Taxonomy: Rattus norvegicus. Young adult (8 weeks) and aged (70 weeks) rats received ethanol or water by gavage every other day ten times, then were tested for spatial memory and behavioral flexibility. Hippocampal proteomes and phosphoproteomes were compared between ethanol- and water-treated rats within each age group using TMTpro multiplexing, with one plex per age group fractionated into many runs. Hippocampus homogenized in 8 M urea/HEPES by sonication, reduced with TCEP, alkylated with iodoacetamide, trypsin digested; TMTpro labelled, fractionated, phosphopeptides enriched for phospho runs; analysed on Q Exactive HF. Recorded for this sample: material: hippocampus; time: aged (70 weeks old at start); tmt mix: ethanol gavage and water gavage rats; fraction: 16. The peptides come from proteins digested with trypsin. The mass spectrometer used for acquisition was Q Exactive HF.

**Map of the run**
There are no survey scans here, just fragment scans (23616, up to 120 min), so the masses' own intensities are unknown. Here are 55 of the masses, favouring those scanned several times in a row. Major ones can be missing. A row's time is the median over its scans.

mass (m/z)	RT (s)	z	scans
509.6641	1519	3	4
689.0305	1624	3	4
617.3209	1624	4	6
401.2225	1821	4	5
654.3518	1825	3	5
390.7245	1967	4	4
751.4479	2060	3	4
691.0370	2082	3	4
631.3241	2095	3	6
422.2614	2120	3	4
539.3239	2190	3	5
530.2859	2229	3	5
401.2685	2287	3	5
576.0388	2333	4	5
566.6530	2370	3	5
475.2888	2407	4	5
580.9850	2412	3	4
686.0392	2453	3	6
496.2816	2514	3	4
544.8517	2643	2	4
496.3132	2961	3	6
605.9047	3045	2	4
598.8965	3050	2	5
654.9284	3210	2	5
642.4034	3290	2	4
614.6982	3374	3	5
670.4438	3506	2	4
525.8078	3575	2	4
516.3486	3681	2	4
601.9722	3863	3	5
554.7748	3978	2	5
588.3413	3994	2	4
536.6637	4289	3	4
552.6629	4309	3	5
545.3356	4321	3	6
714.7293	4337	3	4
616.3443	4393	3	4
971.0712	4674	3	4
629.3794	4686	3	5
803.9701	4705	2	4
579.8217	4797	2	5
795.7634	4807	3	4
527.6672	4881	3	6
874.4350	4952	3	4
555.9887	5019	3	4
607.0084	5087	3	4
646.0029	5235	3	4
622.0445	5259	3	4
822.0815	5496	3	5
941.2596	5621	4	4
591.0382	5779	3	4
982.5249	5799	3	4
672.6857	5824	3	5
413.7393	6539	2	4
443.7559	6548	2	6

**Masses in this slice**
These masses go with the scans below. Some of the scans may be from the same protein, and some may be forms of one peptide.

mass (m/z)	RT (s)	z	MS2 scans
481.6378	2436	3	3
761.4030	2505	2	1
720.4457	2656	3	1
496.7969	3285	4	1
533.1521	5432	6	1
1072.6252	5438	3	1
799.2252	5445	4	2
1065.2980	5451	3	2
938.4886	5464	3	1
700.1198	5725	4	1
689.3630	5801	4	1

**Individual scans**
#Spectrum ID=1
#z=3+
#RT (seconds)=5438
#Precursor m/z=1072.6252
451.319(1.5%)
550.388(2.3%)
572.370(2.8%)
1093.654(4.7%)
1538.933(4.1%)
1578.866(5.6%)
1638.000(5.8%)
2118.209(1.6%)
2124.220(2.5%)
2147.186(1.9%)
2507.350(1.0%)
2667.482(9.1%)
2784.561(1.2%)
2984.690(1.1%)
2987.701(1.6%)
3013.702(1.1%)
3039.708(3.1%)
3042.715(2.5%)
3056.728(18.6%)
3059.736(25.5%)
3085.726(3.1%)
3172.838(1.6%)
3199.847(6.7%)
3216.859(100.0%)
Fragment assignments:
y1 +K[+304.2071]	451.319
y2 +V	550.388
y7	1093.654
y12	1578.866
b13	1538.933
b14 +V	1638.000
y23-NH3	2667.482
Match: [+304.2071]-GVAGALRPLLQSAVPATSEPPVLDVK[+304.2071] plus a sodium ion in place of a proton (+21.982 Da), site not determined
Est. probability: 0.40
From: Cytochrome b-c1 complex subunit Rieske, mitochondrial (Uqcrfs1, P20788), if the peptide is right

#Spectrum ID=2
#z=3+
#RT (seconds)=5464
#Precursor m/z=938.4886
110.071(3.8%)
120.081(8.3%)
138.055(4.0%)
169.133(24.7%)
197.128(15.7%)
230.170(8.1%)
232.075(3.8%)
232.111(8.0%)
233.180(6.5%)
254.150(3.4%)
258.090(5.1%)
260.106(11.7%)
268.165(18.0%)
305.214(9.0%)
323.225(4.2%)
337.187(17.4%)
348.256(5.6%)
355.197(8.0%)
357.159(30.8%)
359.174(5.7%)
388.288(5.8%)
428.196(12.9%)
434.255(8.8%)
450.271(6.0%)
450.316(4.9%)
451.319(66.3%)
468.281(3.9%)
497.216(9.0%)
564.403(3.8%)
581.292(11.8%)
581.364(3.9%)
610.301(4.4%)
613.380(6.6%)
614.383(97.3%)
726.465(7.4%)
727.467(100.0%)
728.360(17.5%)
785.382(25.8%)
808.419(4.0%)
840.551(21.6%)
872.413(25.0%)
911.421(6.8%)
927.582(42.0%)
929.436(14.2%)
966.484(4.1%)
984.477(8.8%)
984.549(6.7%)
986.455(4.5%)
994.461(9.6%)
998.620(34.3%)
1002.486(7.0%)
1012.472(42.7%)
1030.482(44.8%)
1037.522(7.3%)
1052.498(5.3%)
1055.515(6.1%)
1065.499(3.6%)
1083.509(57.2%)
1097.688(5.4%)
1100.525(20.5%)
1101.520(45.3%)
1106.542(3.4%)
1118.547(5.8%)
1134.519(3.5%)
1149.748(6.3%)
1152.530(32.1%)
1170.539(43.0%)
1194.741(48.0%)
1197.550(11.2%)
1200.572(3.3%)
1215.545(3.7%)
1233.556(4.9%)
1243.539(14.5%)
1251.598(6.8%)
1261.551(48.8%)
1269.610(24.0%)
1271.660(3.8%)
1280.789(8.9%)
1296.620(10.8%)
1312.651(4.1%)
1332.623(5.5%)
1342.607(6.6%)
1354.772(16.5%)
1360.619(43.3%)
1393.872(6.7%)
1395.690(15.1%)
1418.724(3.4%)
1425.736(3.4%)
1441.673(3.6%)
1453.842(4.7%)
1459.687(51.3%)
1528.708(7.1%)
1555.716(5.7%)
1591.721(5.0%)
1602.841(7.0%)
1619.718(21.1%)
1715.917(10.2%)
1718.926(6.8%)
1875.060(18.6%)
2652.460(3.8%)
Fragment assignments:
y1 +K[+304.2071]	451.319
y2 +Y	614.383
y3 +L	727.467
y4 +I	840.551
y5 +S	927.582
y6 +A	998.620
y7 +V	1097.688
y8 +P	1194.741
y9 +C[+57.0215]	1354.772
y10 +V	1453.842
b1 +[+304.2071]-E	434.255
b2 +M[+15.9949]	581.292
b3 +F	728.360
b4 +G	785.382
b5 +S	872.413
b6 +G	929.436
b7 +T	1030.482
b8 +A	1101.520
b9 +C[+57.0215]	1261.551
b10 +V	1360.619
b11 +V	1459.687
b12 +C[+57.0215]	1619.718
b5-CH4SO	808.419
b6-H2O	911.421
b7-CH4SO	966.484
b7-H2O	1012.472
b8-CH4SO	1037.522
b8-H2O	1083.509
b9-CH4SO	1197.550
b9-H2O	1243.539
b10-CH4SO	1296.620
b10-H2O	1342.607
b11-CH4SO	1395.690
b11-H2O	1441.673
b12-CH4SO	1555.716
a7	1002.486
a9	1233.556
a10	1332.623
a12	1591.721
int. PV-CO	169.133
int. PV	197.128
int. AC[+57.0215]	232.075
int. C[+57.0215]V-CO	232.111
int. C[+57.0215]P	258.090
int. C[+57.0215]V	260.106
int. PVA	268.165
int. PVAS	355.197
int. VC[+57.0215]P	357.159
int. C[+57.0215]VV	359.174
int. C[+57.0215]PVA	428.196
int. PVASI	468.281
int. PVASIL	581.364
Imm-F	120.081
intact tag	305.214
Match: [+304.2071]-EM[+15.9949]FGSGTAC[+57.0215]VVC[+57.0215]PVASILYK[+304.2071]
Est. probability: 0.99
From: Branched-chain-amino-acid aminotransferase, cytosolic (Bcat1, P54690)

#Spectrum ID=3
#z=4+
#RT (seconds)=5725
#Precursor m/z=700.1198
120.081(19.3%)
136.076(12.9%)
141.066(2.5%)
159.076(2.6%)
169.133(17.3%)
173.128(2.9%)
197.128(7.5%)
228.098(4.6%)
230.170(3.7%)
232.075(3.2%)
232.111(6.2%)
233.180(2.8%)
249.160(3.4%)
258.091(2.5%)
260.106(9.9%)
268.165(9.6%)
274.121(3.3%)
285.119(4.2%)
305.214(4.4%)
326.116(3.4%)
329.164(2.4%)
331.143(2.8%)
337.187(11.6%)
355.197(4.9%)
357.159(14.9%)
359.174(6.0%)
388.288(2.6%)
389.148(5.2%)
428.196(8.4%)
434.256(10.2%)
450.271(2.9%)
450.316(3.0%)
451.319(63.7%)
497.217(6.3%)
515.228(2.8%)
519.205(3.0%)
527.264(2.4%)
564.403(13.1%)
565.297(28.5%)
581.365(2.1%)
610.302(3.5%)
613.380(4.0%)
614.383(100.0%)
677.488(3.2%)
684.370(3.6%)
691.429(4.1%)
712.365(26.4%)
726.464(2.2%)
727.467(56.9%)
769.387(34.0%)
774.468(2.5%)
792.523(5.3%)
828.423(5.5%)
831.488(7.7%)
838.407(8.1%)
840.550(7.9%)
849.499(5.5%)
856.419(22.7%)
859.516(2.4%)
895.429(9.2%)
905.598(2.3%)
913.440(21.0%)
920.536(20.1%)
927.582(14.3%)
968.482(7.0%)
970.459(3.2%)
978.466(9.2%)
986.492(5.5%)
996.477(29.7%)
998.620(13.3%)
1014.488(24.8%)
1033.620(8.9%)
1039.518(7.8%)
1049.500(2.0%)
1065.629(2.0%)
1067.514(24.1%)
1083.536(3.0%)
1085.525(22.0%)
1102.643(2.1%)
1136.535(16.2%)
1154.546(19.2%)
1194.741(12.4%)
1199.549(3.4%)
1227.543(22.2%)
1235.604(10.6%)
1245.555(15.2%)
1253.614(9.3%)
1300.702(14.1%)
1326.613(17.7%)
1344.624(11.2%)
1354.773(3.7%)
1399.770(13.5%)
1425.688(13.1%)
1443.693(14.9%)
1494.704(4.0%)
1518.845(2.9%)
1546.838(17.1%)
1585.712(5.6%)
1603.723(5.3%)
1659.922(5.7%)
Compared with scan 2, the neutral mass is about 15.99 Da lighter. Shared peaks include scan 2's y1, y2, y3, y4, y5, y6, y8 and y9. Shifted by that mass: that scan's b2 to 565.297, b3 to 712.365, b4 to 769.387, b5 to 856.419, b6 to 913.440.
Fragment assignments:
y1 +K[+304.2071]	451.319
y2 +Y	614.383
y3 +L	727.467
y4 +I	840.550
y5 +S	927.582
y6 +A	998.620
y8 +PV	1194.741
y9 +C[+57.0215]	1354.773
b1 +[+304.2071]-E	434.256
b2 +M	565.297
b3 +F	712.365
b4 +G	769.387
b5 +S	856.419
b6 +G	913.440
b7 +T	1014.488
b8 +A	1085.525
b9 +C[+57.0215]	1245.555
b10 +V	1344.624
b11 +V	1443.693
b12 +C[+57.0215]	1603.723
b5-H2O	838.407
b6-H2O	895.429
b7-H2O	996.477
b8-H2O	1067.514
b9-H2O	1227.543
b10-H2O	1326.613
b11-H2O	1425.688
b12-H2O	1585.712
a3	684.370
a5	828.423
a7	986.492
int. GT-H2O	141.066
int. GT	159.076
int. PV-CO	169.133
int. PV	197.128
int. AC[+57.0215]	232.075
int. C[+57.0215]V-CO	232.111
int. C[+57.0215]P	258.091
int. C[+57.0215]V	260.106
int. PVA	268.165
int. AC[+57.0215]V	331.143
int. PVAS	355.197
int. VC[+57.0215]P	357.159
int. C[+57.0215]VV	359.174
int. C[+57.0215]PVA	428.196
int. C[+57.0215]VVC[+57.0215]	519.205
int. PVASIL	581.365
Imm-F	120.081
Imm-Y	136.076
intact tag	305.214
Match: [+304.2071]-EMFGSGTAC[+57.0215]VVC[+57.0215]PVASILYK[+304.2071]
Est. probability: 0.99
From: Branched-chain-amino-acid aminotransferase, cytosolic (Bcat1, P54690)

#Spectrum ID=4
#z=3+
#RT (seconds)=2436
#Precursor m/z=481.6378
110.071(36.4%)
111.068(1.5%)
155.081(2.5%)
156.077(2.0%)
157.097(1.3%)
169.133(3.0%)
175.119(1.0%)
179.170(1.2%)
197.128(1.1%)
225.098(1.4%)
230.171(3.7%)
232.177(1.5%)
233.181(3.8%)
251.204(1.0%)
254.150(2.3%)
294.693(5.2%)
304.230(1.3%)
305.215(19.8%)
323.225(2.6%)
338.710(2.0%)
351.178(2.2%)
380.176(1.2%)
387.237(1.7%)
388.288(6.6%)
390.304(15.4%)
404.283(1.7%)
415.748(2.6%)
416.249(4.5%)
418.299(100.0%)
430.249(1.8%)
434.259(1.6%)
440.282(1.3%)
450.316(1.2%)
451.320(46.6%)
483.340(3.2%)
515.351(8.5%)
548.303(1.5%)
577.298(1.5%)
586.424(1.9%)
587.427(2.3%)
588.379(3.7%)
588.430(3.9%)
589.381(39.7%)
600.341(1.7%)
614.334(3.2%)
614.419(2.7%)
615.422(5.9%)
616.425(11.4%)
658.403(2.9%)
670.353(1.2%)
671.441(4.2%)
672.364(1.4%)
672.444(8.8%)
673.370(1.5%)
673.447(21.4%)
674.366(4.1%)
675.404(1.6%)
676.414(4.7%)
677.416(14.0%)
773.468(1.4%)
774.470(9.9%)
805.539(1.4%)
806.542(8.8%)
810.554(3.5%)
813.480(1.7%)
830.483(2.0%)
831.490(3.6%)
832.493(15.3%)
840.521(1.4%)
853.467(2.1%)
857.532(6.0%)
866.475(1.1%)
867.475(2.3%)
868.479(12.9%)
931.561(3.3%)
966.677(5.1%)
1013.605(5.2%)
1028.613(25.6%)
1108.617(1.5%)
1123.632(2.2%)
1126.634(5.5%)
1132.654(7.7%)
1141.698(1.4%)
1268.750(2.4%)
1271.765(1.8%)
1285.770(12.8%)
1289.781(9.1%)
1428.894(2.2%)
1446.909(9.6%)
Fragment assignments:
y1 +K[+304.2071]	451.320
y2 +H	588.379
y2++	294.693
y3 +S	675.404
b1 +[+304.2071]-L	418.299
b2 +P	515.351
b3 +V	614.419
b4 +G	671.441
a1	390.304
a3	586.424
int. PVG	254.150
Imm-H	110.071
intact tag	305.215
Match: [+304.2071]-LPVGPSHK[+304.2071]
Est. probability: 0.99
From: NADH dehydrogenase [ubiquinone] 1 alpha subcomplex subunit 7 (Ndufa7, F7FE81)

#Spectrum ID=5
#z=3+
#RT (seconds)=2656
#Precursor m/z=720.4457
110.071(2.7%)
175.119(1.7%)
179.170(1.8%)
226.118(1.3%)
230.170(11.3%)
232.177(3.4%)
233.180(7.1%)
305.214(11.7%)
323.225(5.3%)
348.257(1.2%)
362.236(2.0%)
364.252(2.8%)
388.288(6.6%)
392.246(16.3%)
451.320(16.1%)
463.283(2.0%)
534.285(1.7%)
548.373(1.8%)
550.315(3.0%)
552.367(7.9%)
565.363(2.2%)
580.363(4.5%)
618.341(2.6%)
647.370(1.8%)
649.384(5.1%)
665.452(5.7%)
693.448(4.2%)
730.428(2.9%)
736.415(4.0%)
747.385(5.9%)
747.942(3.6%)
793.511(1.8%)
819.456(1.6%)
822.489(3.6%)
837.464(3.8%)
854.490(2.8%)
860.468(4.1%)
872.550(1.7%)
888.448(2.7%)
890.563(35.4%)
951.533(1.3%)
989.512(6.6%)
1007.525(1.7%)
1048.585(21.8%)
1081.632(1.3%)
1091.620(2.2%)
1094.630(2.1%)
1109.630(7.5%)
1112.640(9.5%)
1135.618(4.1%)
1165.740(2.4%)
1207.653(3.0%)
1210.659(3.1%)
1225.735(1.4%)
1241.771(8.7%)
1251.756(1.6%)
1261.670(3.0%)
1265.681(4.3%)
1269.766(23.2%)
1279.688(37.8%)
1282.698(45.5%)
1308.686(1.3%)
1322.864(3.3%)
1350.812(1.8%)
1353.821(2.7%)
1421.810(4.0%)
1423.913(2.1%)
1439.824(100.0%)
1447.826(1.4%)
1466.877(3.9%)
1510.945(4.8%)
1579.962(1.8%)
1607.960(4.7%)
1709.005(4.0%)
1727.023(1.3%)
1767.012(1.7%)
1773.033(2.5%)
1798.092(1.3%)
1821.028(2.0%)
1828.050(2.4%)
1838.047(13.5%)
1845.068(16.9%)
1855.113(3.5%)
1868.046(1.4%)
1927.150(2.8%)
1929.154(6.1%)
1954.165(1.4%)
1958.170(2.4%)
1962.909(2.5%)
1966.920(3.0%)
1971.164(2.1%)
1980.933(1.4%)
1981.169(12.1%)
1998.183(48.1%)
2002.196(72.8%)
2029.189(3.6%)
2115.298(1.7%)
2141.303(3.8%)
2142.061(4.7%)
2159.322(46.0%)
Fragment assignments:
y1 +K[+304.2071]	451.320
y2 +T	552.367
y3 +L	665.452
y4 +Q	793.511
y5 +P	890.563
y6 +K[+304.2071]	1322.864
y7 +T	1423.913
y8 +S	1510.945
y11 +TSV	1798.092
b1 +[+304.2071]-G	362.236
b2 +T	463.283
b3 +S	550.315
b4 +V	649.384
b5 +S	736.415
b6 +T	837.464
b7 +K[+304.2071]	1269.766
b9++ +PQ	747.942
b10 +L	1607.960
b11 +T	1709.005
y5-H2O	872.550
b6-H2O	819.456
b7-H2O	1251.756
a7	1241.771
a10	1579.962
precursor	2159.322
intact tag	305.214
Match: [+304.2071]-GTSVSTK[+304.2071]PQLTK[+304.2071]
Est. probability: 0.99
From: Replication factor C subunit 4 (Rfc4, F7FPS8)
Further peaks fit a co-eluting peptide: [+304.2071]-SPEELEK[+304.2071]/2 at m/z 720.42, with y2 580.363, b3 618.341, y3 693.448, b4 747.385, y4 822.489, b5 860.468, y5 951.533, b6 989.512, y6 1048.585

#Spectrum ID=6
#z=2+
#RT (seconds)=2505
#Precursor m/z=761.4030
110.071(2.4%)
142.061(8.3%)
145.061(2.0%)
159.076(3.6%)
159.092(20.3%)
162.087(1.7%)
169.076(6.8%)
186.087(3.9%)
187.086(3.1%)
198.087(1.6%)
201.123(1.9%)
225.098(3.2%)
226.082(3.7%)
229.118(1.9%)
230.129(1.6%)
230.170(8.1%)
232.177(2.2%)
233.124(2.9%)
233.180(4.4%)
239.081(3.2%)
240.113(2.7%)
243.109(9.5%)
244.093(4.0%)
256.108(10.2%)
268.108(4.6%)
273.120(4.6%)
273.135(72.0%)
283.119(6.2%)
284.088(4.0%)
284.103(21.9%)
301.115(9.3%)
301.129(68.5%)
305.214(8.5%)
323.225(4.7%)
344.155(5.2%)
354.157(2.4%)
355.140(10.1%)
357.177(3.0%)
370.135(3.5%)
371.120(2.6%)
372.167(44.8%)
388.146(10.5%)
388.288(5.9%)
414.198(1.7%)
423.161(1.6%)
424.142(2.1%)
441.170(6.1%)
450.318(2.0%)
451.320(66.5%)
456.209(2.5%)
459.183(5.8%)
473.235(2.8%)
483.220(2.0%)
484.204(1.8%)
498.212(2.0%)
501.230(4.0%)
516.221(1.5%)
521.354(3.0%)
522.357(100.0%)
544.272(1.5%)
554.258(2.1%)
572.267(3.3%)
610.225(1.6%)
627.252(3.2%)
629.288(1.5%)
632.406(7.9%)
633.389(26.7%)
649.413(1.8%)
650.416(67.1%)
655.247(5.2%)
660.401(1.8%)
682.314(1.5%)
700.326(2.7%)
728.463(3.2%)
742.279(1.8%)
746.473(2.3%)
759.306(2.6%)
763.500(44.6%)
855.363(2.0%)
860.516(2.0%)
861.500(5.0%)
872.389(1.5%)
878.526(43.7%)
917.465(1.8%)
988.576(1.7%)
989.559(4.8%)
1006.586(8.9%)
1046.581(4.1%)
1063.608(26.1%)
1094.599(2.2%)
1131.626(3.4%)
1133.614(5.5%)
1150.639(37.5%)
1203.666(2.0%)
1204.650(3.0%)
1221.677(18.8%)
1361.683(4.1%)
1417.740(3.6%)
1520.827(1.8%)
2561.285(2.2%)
Fragment assignments:
y1 +K[+304.2071]	451.320
y2 +A	522.357
y3 +Q	650.416
y4 +L	763.500
y5 +D	878.526
y6 +Q	1006.586
y7 +G	1063.608
y8 +S	1150.639
y9 +A	1221.677
b2 +NW	301.129
b3 +A	372.167
b5 +SG	516.221
b7 +QD	759.306
b8 +L	872.389
y3-H2O	632.406
y3-NH3	633.389
y4-NH3	746.473
y5-H2O	860.516
y5-NH3	861.500
y6-H2O	988.576
y6-NH3	989.559
y7-NH3	1046.581
y8-NH3	1133.614
y9-H2O	1203.666
y9-NH3	1204.650
b2-H2O	283.119
b2-NH3	284.103
b3-H2O	354.157
b3-NH3	355.140
b5-H2O	498.212
b6-NH3	627.252
b7-NH3	742.279
b8-NH3	855.363
a2	273.135
int. SG	145.061
int. AS	159.076
int. GQ	186.087
int. DL-CO	201.123
int. DL	229.118
int. QD	244.093
int. SGQ	273.120
int. GQD	301.115
int. ASGQ	344.155
int. QDL	357.177
int. SGQD	388.146
int. GQDL	414.198
Imm-W	159.092
intact tag	305.214
Match: NWASGQDLQAK[+304.2071]
Est. probability: 0.99
From: NADH dehydrogenase [ubiquinone] 1 alpha subcomplex subunit 7 (Ndufa7, F7FE81)

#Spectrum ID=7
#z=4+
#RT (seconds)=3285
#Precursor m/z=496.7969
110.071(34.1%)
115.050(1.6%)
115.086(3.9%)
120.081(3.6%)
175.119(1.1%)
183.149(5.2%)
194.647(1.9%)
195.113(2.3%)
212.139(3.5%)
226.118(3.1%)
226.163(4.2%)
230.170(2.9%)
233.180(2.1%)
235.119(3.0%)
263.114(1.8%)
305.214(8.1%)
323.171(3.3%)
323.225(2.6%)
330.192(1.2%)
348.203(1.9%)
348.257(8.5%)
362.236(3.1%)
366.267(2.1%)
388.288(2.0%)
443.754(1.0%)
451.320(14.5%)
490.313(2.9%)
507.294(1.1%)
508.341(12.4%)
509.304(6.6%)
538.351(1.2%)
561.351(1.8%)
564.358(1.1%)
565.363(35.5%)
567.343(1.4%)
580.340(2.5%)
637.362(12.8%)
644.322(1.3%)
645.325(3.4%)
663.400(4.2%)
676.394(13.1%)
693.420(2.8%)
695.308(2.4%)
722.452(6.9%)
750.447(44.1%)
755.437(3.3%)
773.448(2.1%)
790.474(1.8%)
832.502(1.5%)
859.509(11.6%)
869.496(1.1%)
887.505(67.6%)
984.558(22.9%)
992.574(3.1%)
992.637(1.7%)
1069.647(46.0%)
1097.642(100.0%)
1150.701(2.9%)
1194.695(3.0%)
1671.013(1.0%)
Fragment assignments:
y1 +K[+304.2071]	451.320
y1++	226.163
y2 +G	508.341
y3 +G	565.363
y4 +Q	693.420
y5 +P	790.474
b1 +[+304.2071]-G	362.236
b2 +F	509.304
b3 +A	580.340
b4 +G	637.362
b5 +L	750.447
b6 +H	887.505
b7 +P	984.558
b8 +I	1097.642
b9 +P	1194.695
y4-NH3	676.394
y5-NH3	773.448
b6-H2O	869.496
a5	722.452
a6	859.509
a8	1069.647
int. GG	115.050
int. PP	195.113
int. PQ	226.118
int. HP	235.119
int. PPQ	323.171
int. LHP	348.203
Imm-H	110.071
Imm-F	120.081
intact tag	305.214
Match: [+304.2071]-GFAGLHPIPPQGGK[+304.2071]
Est. probability: 0.99
From: Family with sequence similarity 120 member C (Fam120c, A0A8I6A052)

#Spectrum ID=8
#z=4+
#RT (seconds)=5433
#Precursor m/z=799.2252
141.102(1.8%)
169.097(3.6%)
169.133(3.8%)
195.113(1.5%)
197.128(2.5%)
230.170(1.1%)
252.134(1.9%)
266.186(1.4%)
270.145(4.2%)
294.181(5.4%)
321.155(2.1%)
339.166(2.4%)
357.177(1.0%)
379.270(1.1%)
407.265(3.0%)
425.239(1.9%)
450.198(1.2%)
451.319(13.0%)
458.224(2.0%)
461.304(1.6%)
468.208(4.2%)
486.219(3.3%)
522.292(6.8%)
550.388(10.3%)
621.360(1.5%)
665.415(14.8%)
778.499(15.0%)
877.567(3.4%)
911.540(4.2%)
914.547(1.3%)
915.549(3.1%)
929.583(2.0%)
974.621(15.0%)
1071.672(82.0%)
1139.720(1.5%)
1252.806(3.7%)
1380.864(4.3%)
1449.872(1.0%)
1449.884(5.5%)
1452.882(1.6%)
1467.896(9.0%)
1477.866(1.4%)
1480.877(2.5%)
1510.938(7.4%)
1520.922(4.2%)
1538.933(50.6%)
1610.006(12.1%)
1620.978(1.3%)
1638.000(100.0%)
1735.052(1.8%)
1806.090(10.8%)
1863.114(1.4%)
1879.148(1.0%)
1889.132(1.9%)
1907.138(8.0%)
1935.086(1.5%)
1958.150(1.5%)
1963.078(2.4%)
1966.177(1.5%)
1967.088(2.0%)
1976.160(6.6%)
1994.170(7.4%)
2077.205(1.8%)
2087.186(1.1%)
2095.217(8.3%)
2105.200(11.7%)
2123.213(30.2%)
Fragment assignments:
y1 +K[+304.2071]	451.319
y2 +V	550.388
y3 +D	665.415
y4 +L	778.499
y5 +V	877.567
y6 +P	974.621
y7 +P	1071.672
b2 +[+304.2071]-GV	461.304
b7	929.583
b9 +PL	1139.720
b10 +L	1252.806
b11 +Q	1380.864
b12 +S	1467.896
b13 +A	1538.933
b14 +V	1638.000
b15 +P	1735.052
b16 +A	1806.090
b17 +T	1907.138
b18 +S	1994.170
b19 +E	2123.213
b12-H2O	1449.884
b13-H2O	1520.922
b14-NH3	1620.978
b17-H2O	1889.132
b18-H2O	1976.160
b19-H2O	2105.200
a13	1510.938
a14	1610.006
a17	1879.148
a18	1966.177
a19	2095.217
int. PA-CO	141.102
int. PA	169.097
int. VP-CO	169.133
int. PP	195.113
int. VP	197.128
int. PAT-H2O	252.134
int. PAT	270.145
int. PPV	294.181
int. PATS	357.177
int. PPVL	407.265
int. PVLD	425.239
int. PATSE	486.219
int. PPVLD	522.292
int. PPVLDV	621.360
Match: [+304.2071]-GVAGALRPLLQSAVPATSEPPVLDVK[+304.2071]
Est. probability: 0.99
From: Cytochrome b-c1 complex subunit Rieske, mitochondrial (Uqcrfs1, P20788)

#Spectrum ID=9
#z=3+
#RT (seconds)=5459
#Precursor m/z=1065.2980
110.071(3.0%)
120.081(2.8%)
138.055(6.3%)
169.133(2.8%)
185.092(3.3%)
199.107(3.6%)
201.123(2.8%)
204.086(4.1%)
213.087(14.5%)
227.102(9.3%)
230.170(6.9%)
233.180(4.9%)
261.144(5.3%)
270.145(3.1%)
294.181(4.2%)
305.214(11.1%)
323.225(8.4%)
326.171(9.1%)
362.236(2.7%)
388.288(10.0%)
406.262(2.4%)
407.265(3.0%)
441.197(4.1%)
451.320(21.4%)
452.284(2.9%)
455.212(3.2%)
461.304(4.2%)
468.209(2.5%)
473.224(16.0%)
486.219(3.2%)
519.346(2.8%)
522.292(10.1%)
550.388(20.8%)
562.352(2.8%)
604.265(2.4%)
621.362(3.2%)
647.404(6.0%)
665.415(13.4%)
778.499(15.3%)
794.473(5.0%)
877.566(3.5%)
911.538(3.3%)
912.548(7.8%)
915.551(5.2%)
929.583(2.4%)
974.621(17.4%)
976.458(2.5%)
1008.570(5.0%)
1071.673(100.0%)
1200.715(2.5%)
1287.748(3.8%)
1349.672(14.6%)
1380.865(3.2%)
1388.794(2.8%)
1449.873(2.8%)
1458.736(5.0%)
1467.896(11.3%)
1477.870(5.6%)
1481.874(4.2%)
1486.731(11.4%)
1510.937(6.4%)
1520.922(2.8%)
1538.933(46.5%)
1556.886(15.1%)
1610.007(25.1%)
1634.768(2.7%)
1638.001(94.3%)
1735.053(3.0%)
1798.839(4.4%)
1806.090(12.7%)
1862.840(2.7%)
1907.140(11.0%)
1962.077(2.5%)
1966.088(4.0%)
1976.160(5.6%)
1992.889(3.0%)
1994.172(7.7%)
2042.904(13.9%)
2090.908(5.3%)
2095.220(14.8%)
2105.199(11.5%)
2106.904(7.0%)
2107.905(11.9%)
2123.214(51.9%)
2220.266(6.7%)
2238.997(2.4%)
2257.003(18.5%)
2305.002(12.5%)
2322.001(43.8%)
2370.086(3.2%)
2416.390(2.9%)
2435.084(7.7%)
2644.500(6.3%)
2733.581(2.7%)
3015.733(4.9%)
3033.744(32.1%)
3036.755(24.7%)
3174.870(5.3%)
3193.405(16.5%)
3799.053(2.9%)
The same neutral mass as scan 8, in a different charge state and at about the same time. Recurring here: that scan's b19, y1, y2, y3, y4, y5, y6 and y7.
Fragment assignments:
y1 +K[+304.2071]	451.320
y2 +V	550.388
y3 +D	665.415
y4 +L	778.499
y5 +V	877.566
y6 +P	974.621
y7 +P	1071.673
y8 +E	1200.715
y9 +S	1287.748
y10 +T	1388.794
y12 +PA	1556.886
y24	2733.581
b1 +[+304.2071]-G	362.236
b2 +V	461.304
b7	929.583
b11	1380.865
b12 +S	1467.896
b13 +A	1538.933
b14 +V	1638.001
b15 +P	1735.053
b16 +A	1806.090
b17 +T	1907.140
b18 +S	1994.172
b19 +E	2123.214
b20 +P	2220.266
b22 +PV	2416.390
b24 +LD	2644.500
y3-H2O	647.404
b12-H2O	1449.873
b13-H2O	1520.922
b18-H2O	1976.160
b19-H2O	2105.199
a13	1510.937
a14	1610.007
a19	2095.220
int. EP-CO	199.107
int. EP	227.102
int. PAT	270.145
int. PPV	294.181
int. PPVL	407.265
int. PLLQ	452.284
int. PATSE	486.219
int. PPVLD	522.292
int. PPVLDV	621.362
intact tag	305.214
Match: [+304.2071]-GVAGALRPLLQSAVPATSEPPVLDVK[+304.2071]
Est. probability: 0.99
From: Cytochrome b-c1 complex subunit Rieske, mitochondrial (Uqcrfs1, P20788)

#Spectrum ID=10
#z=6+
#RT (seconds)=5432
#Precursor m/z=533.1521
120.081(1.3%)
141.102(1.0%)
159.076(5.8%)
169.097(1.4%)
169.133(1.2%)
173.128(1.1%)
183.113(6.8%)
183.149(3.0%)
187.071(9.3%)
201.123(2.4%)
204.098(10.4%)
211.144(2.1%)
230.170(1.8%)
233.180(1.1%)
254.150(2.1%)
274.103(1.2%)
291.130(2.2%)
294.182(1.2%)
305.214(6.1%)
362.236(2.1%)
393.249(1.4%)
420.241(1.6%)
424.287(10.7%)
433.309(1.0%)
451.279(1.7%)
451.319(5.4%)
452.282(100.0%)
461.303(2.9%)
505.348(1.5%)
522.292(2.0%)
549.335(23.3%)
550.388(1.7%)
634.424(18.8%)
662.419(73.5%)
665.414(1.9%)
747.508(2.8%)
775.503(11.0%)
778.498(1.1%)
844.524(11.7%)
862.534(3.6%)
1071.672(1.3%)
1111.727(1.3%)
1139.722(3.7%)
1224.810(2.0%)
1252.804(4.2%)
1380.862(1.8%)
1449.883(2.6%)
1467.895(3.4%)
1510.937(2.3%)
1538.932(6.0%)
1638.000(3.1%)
Same neutral mass as scan 8, in a different charge state and at about the same time. The peaks in common include scan 8's b12, b13, b14, y1, y2, y3, y4 and y7.
Fragment assignments:
y1 +K[+304.2071]	451.319
y2 +V	550.388
y3 +D	665.414
y4 +L	778.498
y7 +PPV	1071.672
b1 +[+304.2071]-G	362.236
b2 +V	461.303
b9	1139.722
b10 +L	1252.804
b11 +Q	1380.862
b12 +S	1467.895
b13 +A	1538.932
b14 +V	1638.000
b12-H2O	1449.883
a2	433.309
a9	1111.727
a10	1224.810
a13	1510.937
intact tag	305.214
Match: [+304.2071]-GVAGALRPLLQSAVPATSEPPVLDVK[+304.2071]
Est. probability: 0.90
From: Cytochrome b-c1 complex subunit Rieske, mitochondrial (Uqcrfs1, P20788)

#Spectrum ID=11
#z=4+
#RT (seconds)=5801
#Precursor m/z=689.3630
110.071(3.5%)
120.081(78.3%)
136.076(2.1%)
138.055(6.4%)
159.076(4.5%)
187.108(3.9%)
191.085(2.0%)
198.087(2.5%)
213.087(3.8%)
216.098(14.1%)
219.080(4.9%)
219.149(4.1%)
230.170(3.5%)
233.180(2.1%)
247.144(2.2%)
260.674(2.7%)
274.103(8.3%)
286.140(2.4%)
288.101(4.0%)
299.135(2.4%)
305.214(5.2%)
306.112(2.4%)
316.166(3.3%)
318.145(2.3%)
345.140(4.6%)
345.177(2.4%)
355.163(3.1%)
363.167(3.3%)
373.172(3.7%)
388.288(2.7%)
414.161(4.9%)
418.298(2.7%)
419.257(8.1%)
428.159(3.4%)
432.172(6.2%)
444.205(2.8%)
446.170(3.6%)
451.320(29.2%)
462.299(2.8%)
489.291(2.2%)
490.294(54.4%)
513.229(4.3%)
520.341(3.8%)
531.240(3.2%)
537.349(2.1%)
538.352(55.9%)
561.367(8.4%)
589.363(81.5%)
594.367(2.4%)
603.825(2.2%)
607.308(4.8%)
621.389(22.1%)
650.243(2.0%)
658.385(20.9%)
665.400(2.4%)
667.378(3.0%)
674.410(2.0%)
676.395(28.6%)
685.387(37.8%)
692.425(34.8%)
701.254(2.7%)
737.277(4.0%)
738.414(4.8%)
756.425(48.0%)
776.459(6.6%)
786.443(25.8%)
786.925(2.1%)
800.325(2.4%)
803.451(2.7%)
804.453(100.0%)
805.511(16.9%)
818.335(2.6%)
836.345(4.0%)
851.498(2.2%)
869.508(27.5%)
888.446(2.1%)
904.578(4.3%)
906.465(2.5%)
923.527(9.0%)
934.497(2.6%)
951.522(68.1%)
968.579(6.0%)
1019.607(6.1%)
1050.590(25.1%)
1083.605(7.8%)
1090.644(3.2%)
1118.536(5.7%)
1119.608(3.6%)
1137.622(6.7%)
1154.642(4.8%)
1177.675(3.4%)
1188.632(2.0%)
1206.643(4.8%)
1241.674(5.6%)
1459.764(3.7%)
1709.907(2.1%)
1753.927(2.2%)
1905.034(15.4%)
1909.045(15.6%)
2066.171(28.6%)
Fragment assignments:
y1 +K[+304.2071]	451.320
y2 +S	538.352
y3 +M[+15.9949]	685.387
y4 +A	756.425
y5 +L	869.508
y6 +V	968.579
y7 +D	1083.605
y8 +A	1154.642
y9 +S	1241.674
b1 +[+304.2071]-N	419.257
b2 +A	490.294
b3 +V	589.363
b4 +S	676.395
b5 +Q	804.453
b6 +F	951.522
b7 +V	1050.590
b8 +S	1137.622
y2-H2O	520.341
y2-H2O++	260.674
y3-CH4SO	621.389
y3-H2O	667.378
y4-CH4SO	692.425
y4-H2O	738.414
y5-CH4SO	805.511
y5-H2O	851.498
y6-CH4SO	904.578
y7-CH4SO	1019.607
y8-CH4SO	1090.644
y9-CH4SO	1177.675
b4-H2O	658.385
b5-H2O	786.443
b6-NH3	934.497
b8-H2O	1119.608
b9-H2O	1206.643
a2	462.299
a3	561.367
a5	776.459
a6	923.527
int. SA	159.076
int. VS	187.108
int. SM-CO	191.085
int. SQ-H2O	198.087
int. SQ	216.098
int. SM	219.080
int. FV-CO	219.149
int. FV	247.144
int. SAD	274.103
int. ADV	286.140
int. SSM-H2O	288.101
int. SSM	306.112
int. ASAD	345.140
int. SQF	363.167
int. SADV	373.172
Imm-F	120.081
intact tag	305.214
Match: [+304.2071]-NAVSQFVSSMSASADVLAM[+15.9949]SK[+304.2071]
Est. probability: 0.99
From: Cytochrome b-c1 complex subunit Rieske, mitochondrial (Uqcrfs1, P20788)

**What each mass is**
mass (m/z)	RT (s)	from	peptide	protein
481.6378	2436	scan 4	[+304.2071]-LPVGPSHK[+304.2071]	Ndufa7
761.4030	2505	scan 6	NWASGQDLQAK[+304.2071]	Ndufa7
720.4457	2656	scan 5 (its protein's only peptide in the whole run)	[+304.2071]-GTSVSTK[+304.2071]PQLTK[+304.2071]	Rfc4 (rests on one peptide)
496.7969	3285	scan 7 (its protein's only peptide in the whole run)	[+304.2071]-GFAGLHPIPPQGGK[+304.2071]	Fam120c (rests on one peptide)
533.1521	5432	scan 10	[+304.2071]-GVAGALRPLLQSAVPATSEPPVLDVK[+304.2071]	Uqcrfs1
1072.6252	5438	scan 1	[+304.2071]-GVAGALRPLLQSAVPATSEPPVLDVK[+304.2071] + a sodium ion in place of a proton (+21.982 Da) (site open) (only a guess)	Uqcrfs1, if the peptide is right
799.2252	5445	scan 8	[+304.2071]-GVAGALRPLLQSAVPATSEPPVLDVK[+304.2071]	Uqcrfs1
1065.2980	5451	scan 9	[+304.2071]-GVAGALRPLLQSAVPATSEPPVLDVK[+304.2071]	Uqcrfs1
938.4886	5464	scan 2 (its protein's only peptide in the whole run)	[+304.2071]-EM[+15.9949]FGSGTAC[+57.0215]VVC[+57.0215]PVASILYK[+304.2071]	Bcat1 (rests on one peptide)
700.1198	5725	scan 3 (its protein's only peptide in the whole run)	[+304.2071]-EMFGSGTAC[+57.0215]VVC[+57.0215]PVASILYK[+304.2071]	Bcat1 (rests on one peptide)
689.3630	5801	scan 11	[+304.2071]-NAVSQFVSSMSASADVLAM[+15.9949]SK[+304.2071]	Uqcrfs1

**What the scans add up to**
- Scans 4 and 6: 2 peptides of NADH dehydrogenase [ubiquinone] 1 alpha subcomplex subunit 7 (Ndufa7, F7FE81). These scans cover residues 13-23 and 41-48 of its 112 residues.
- Scans 8, 9, 10 and 11: 2 peptides of Cytochrome b-c1 complex subunit Rieske, mitochondrial (Uqcrfs1, P20788). These scans cover residues 21-46 and 131-151 of its 274 residues. Scan 1 may belong here too.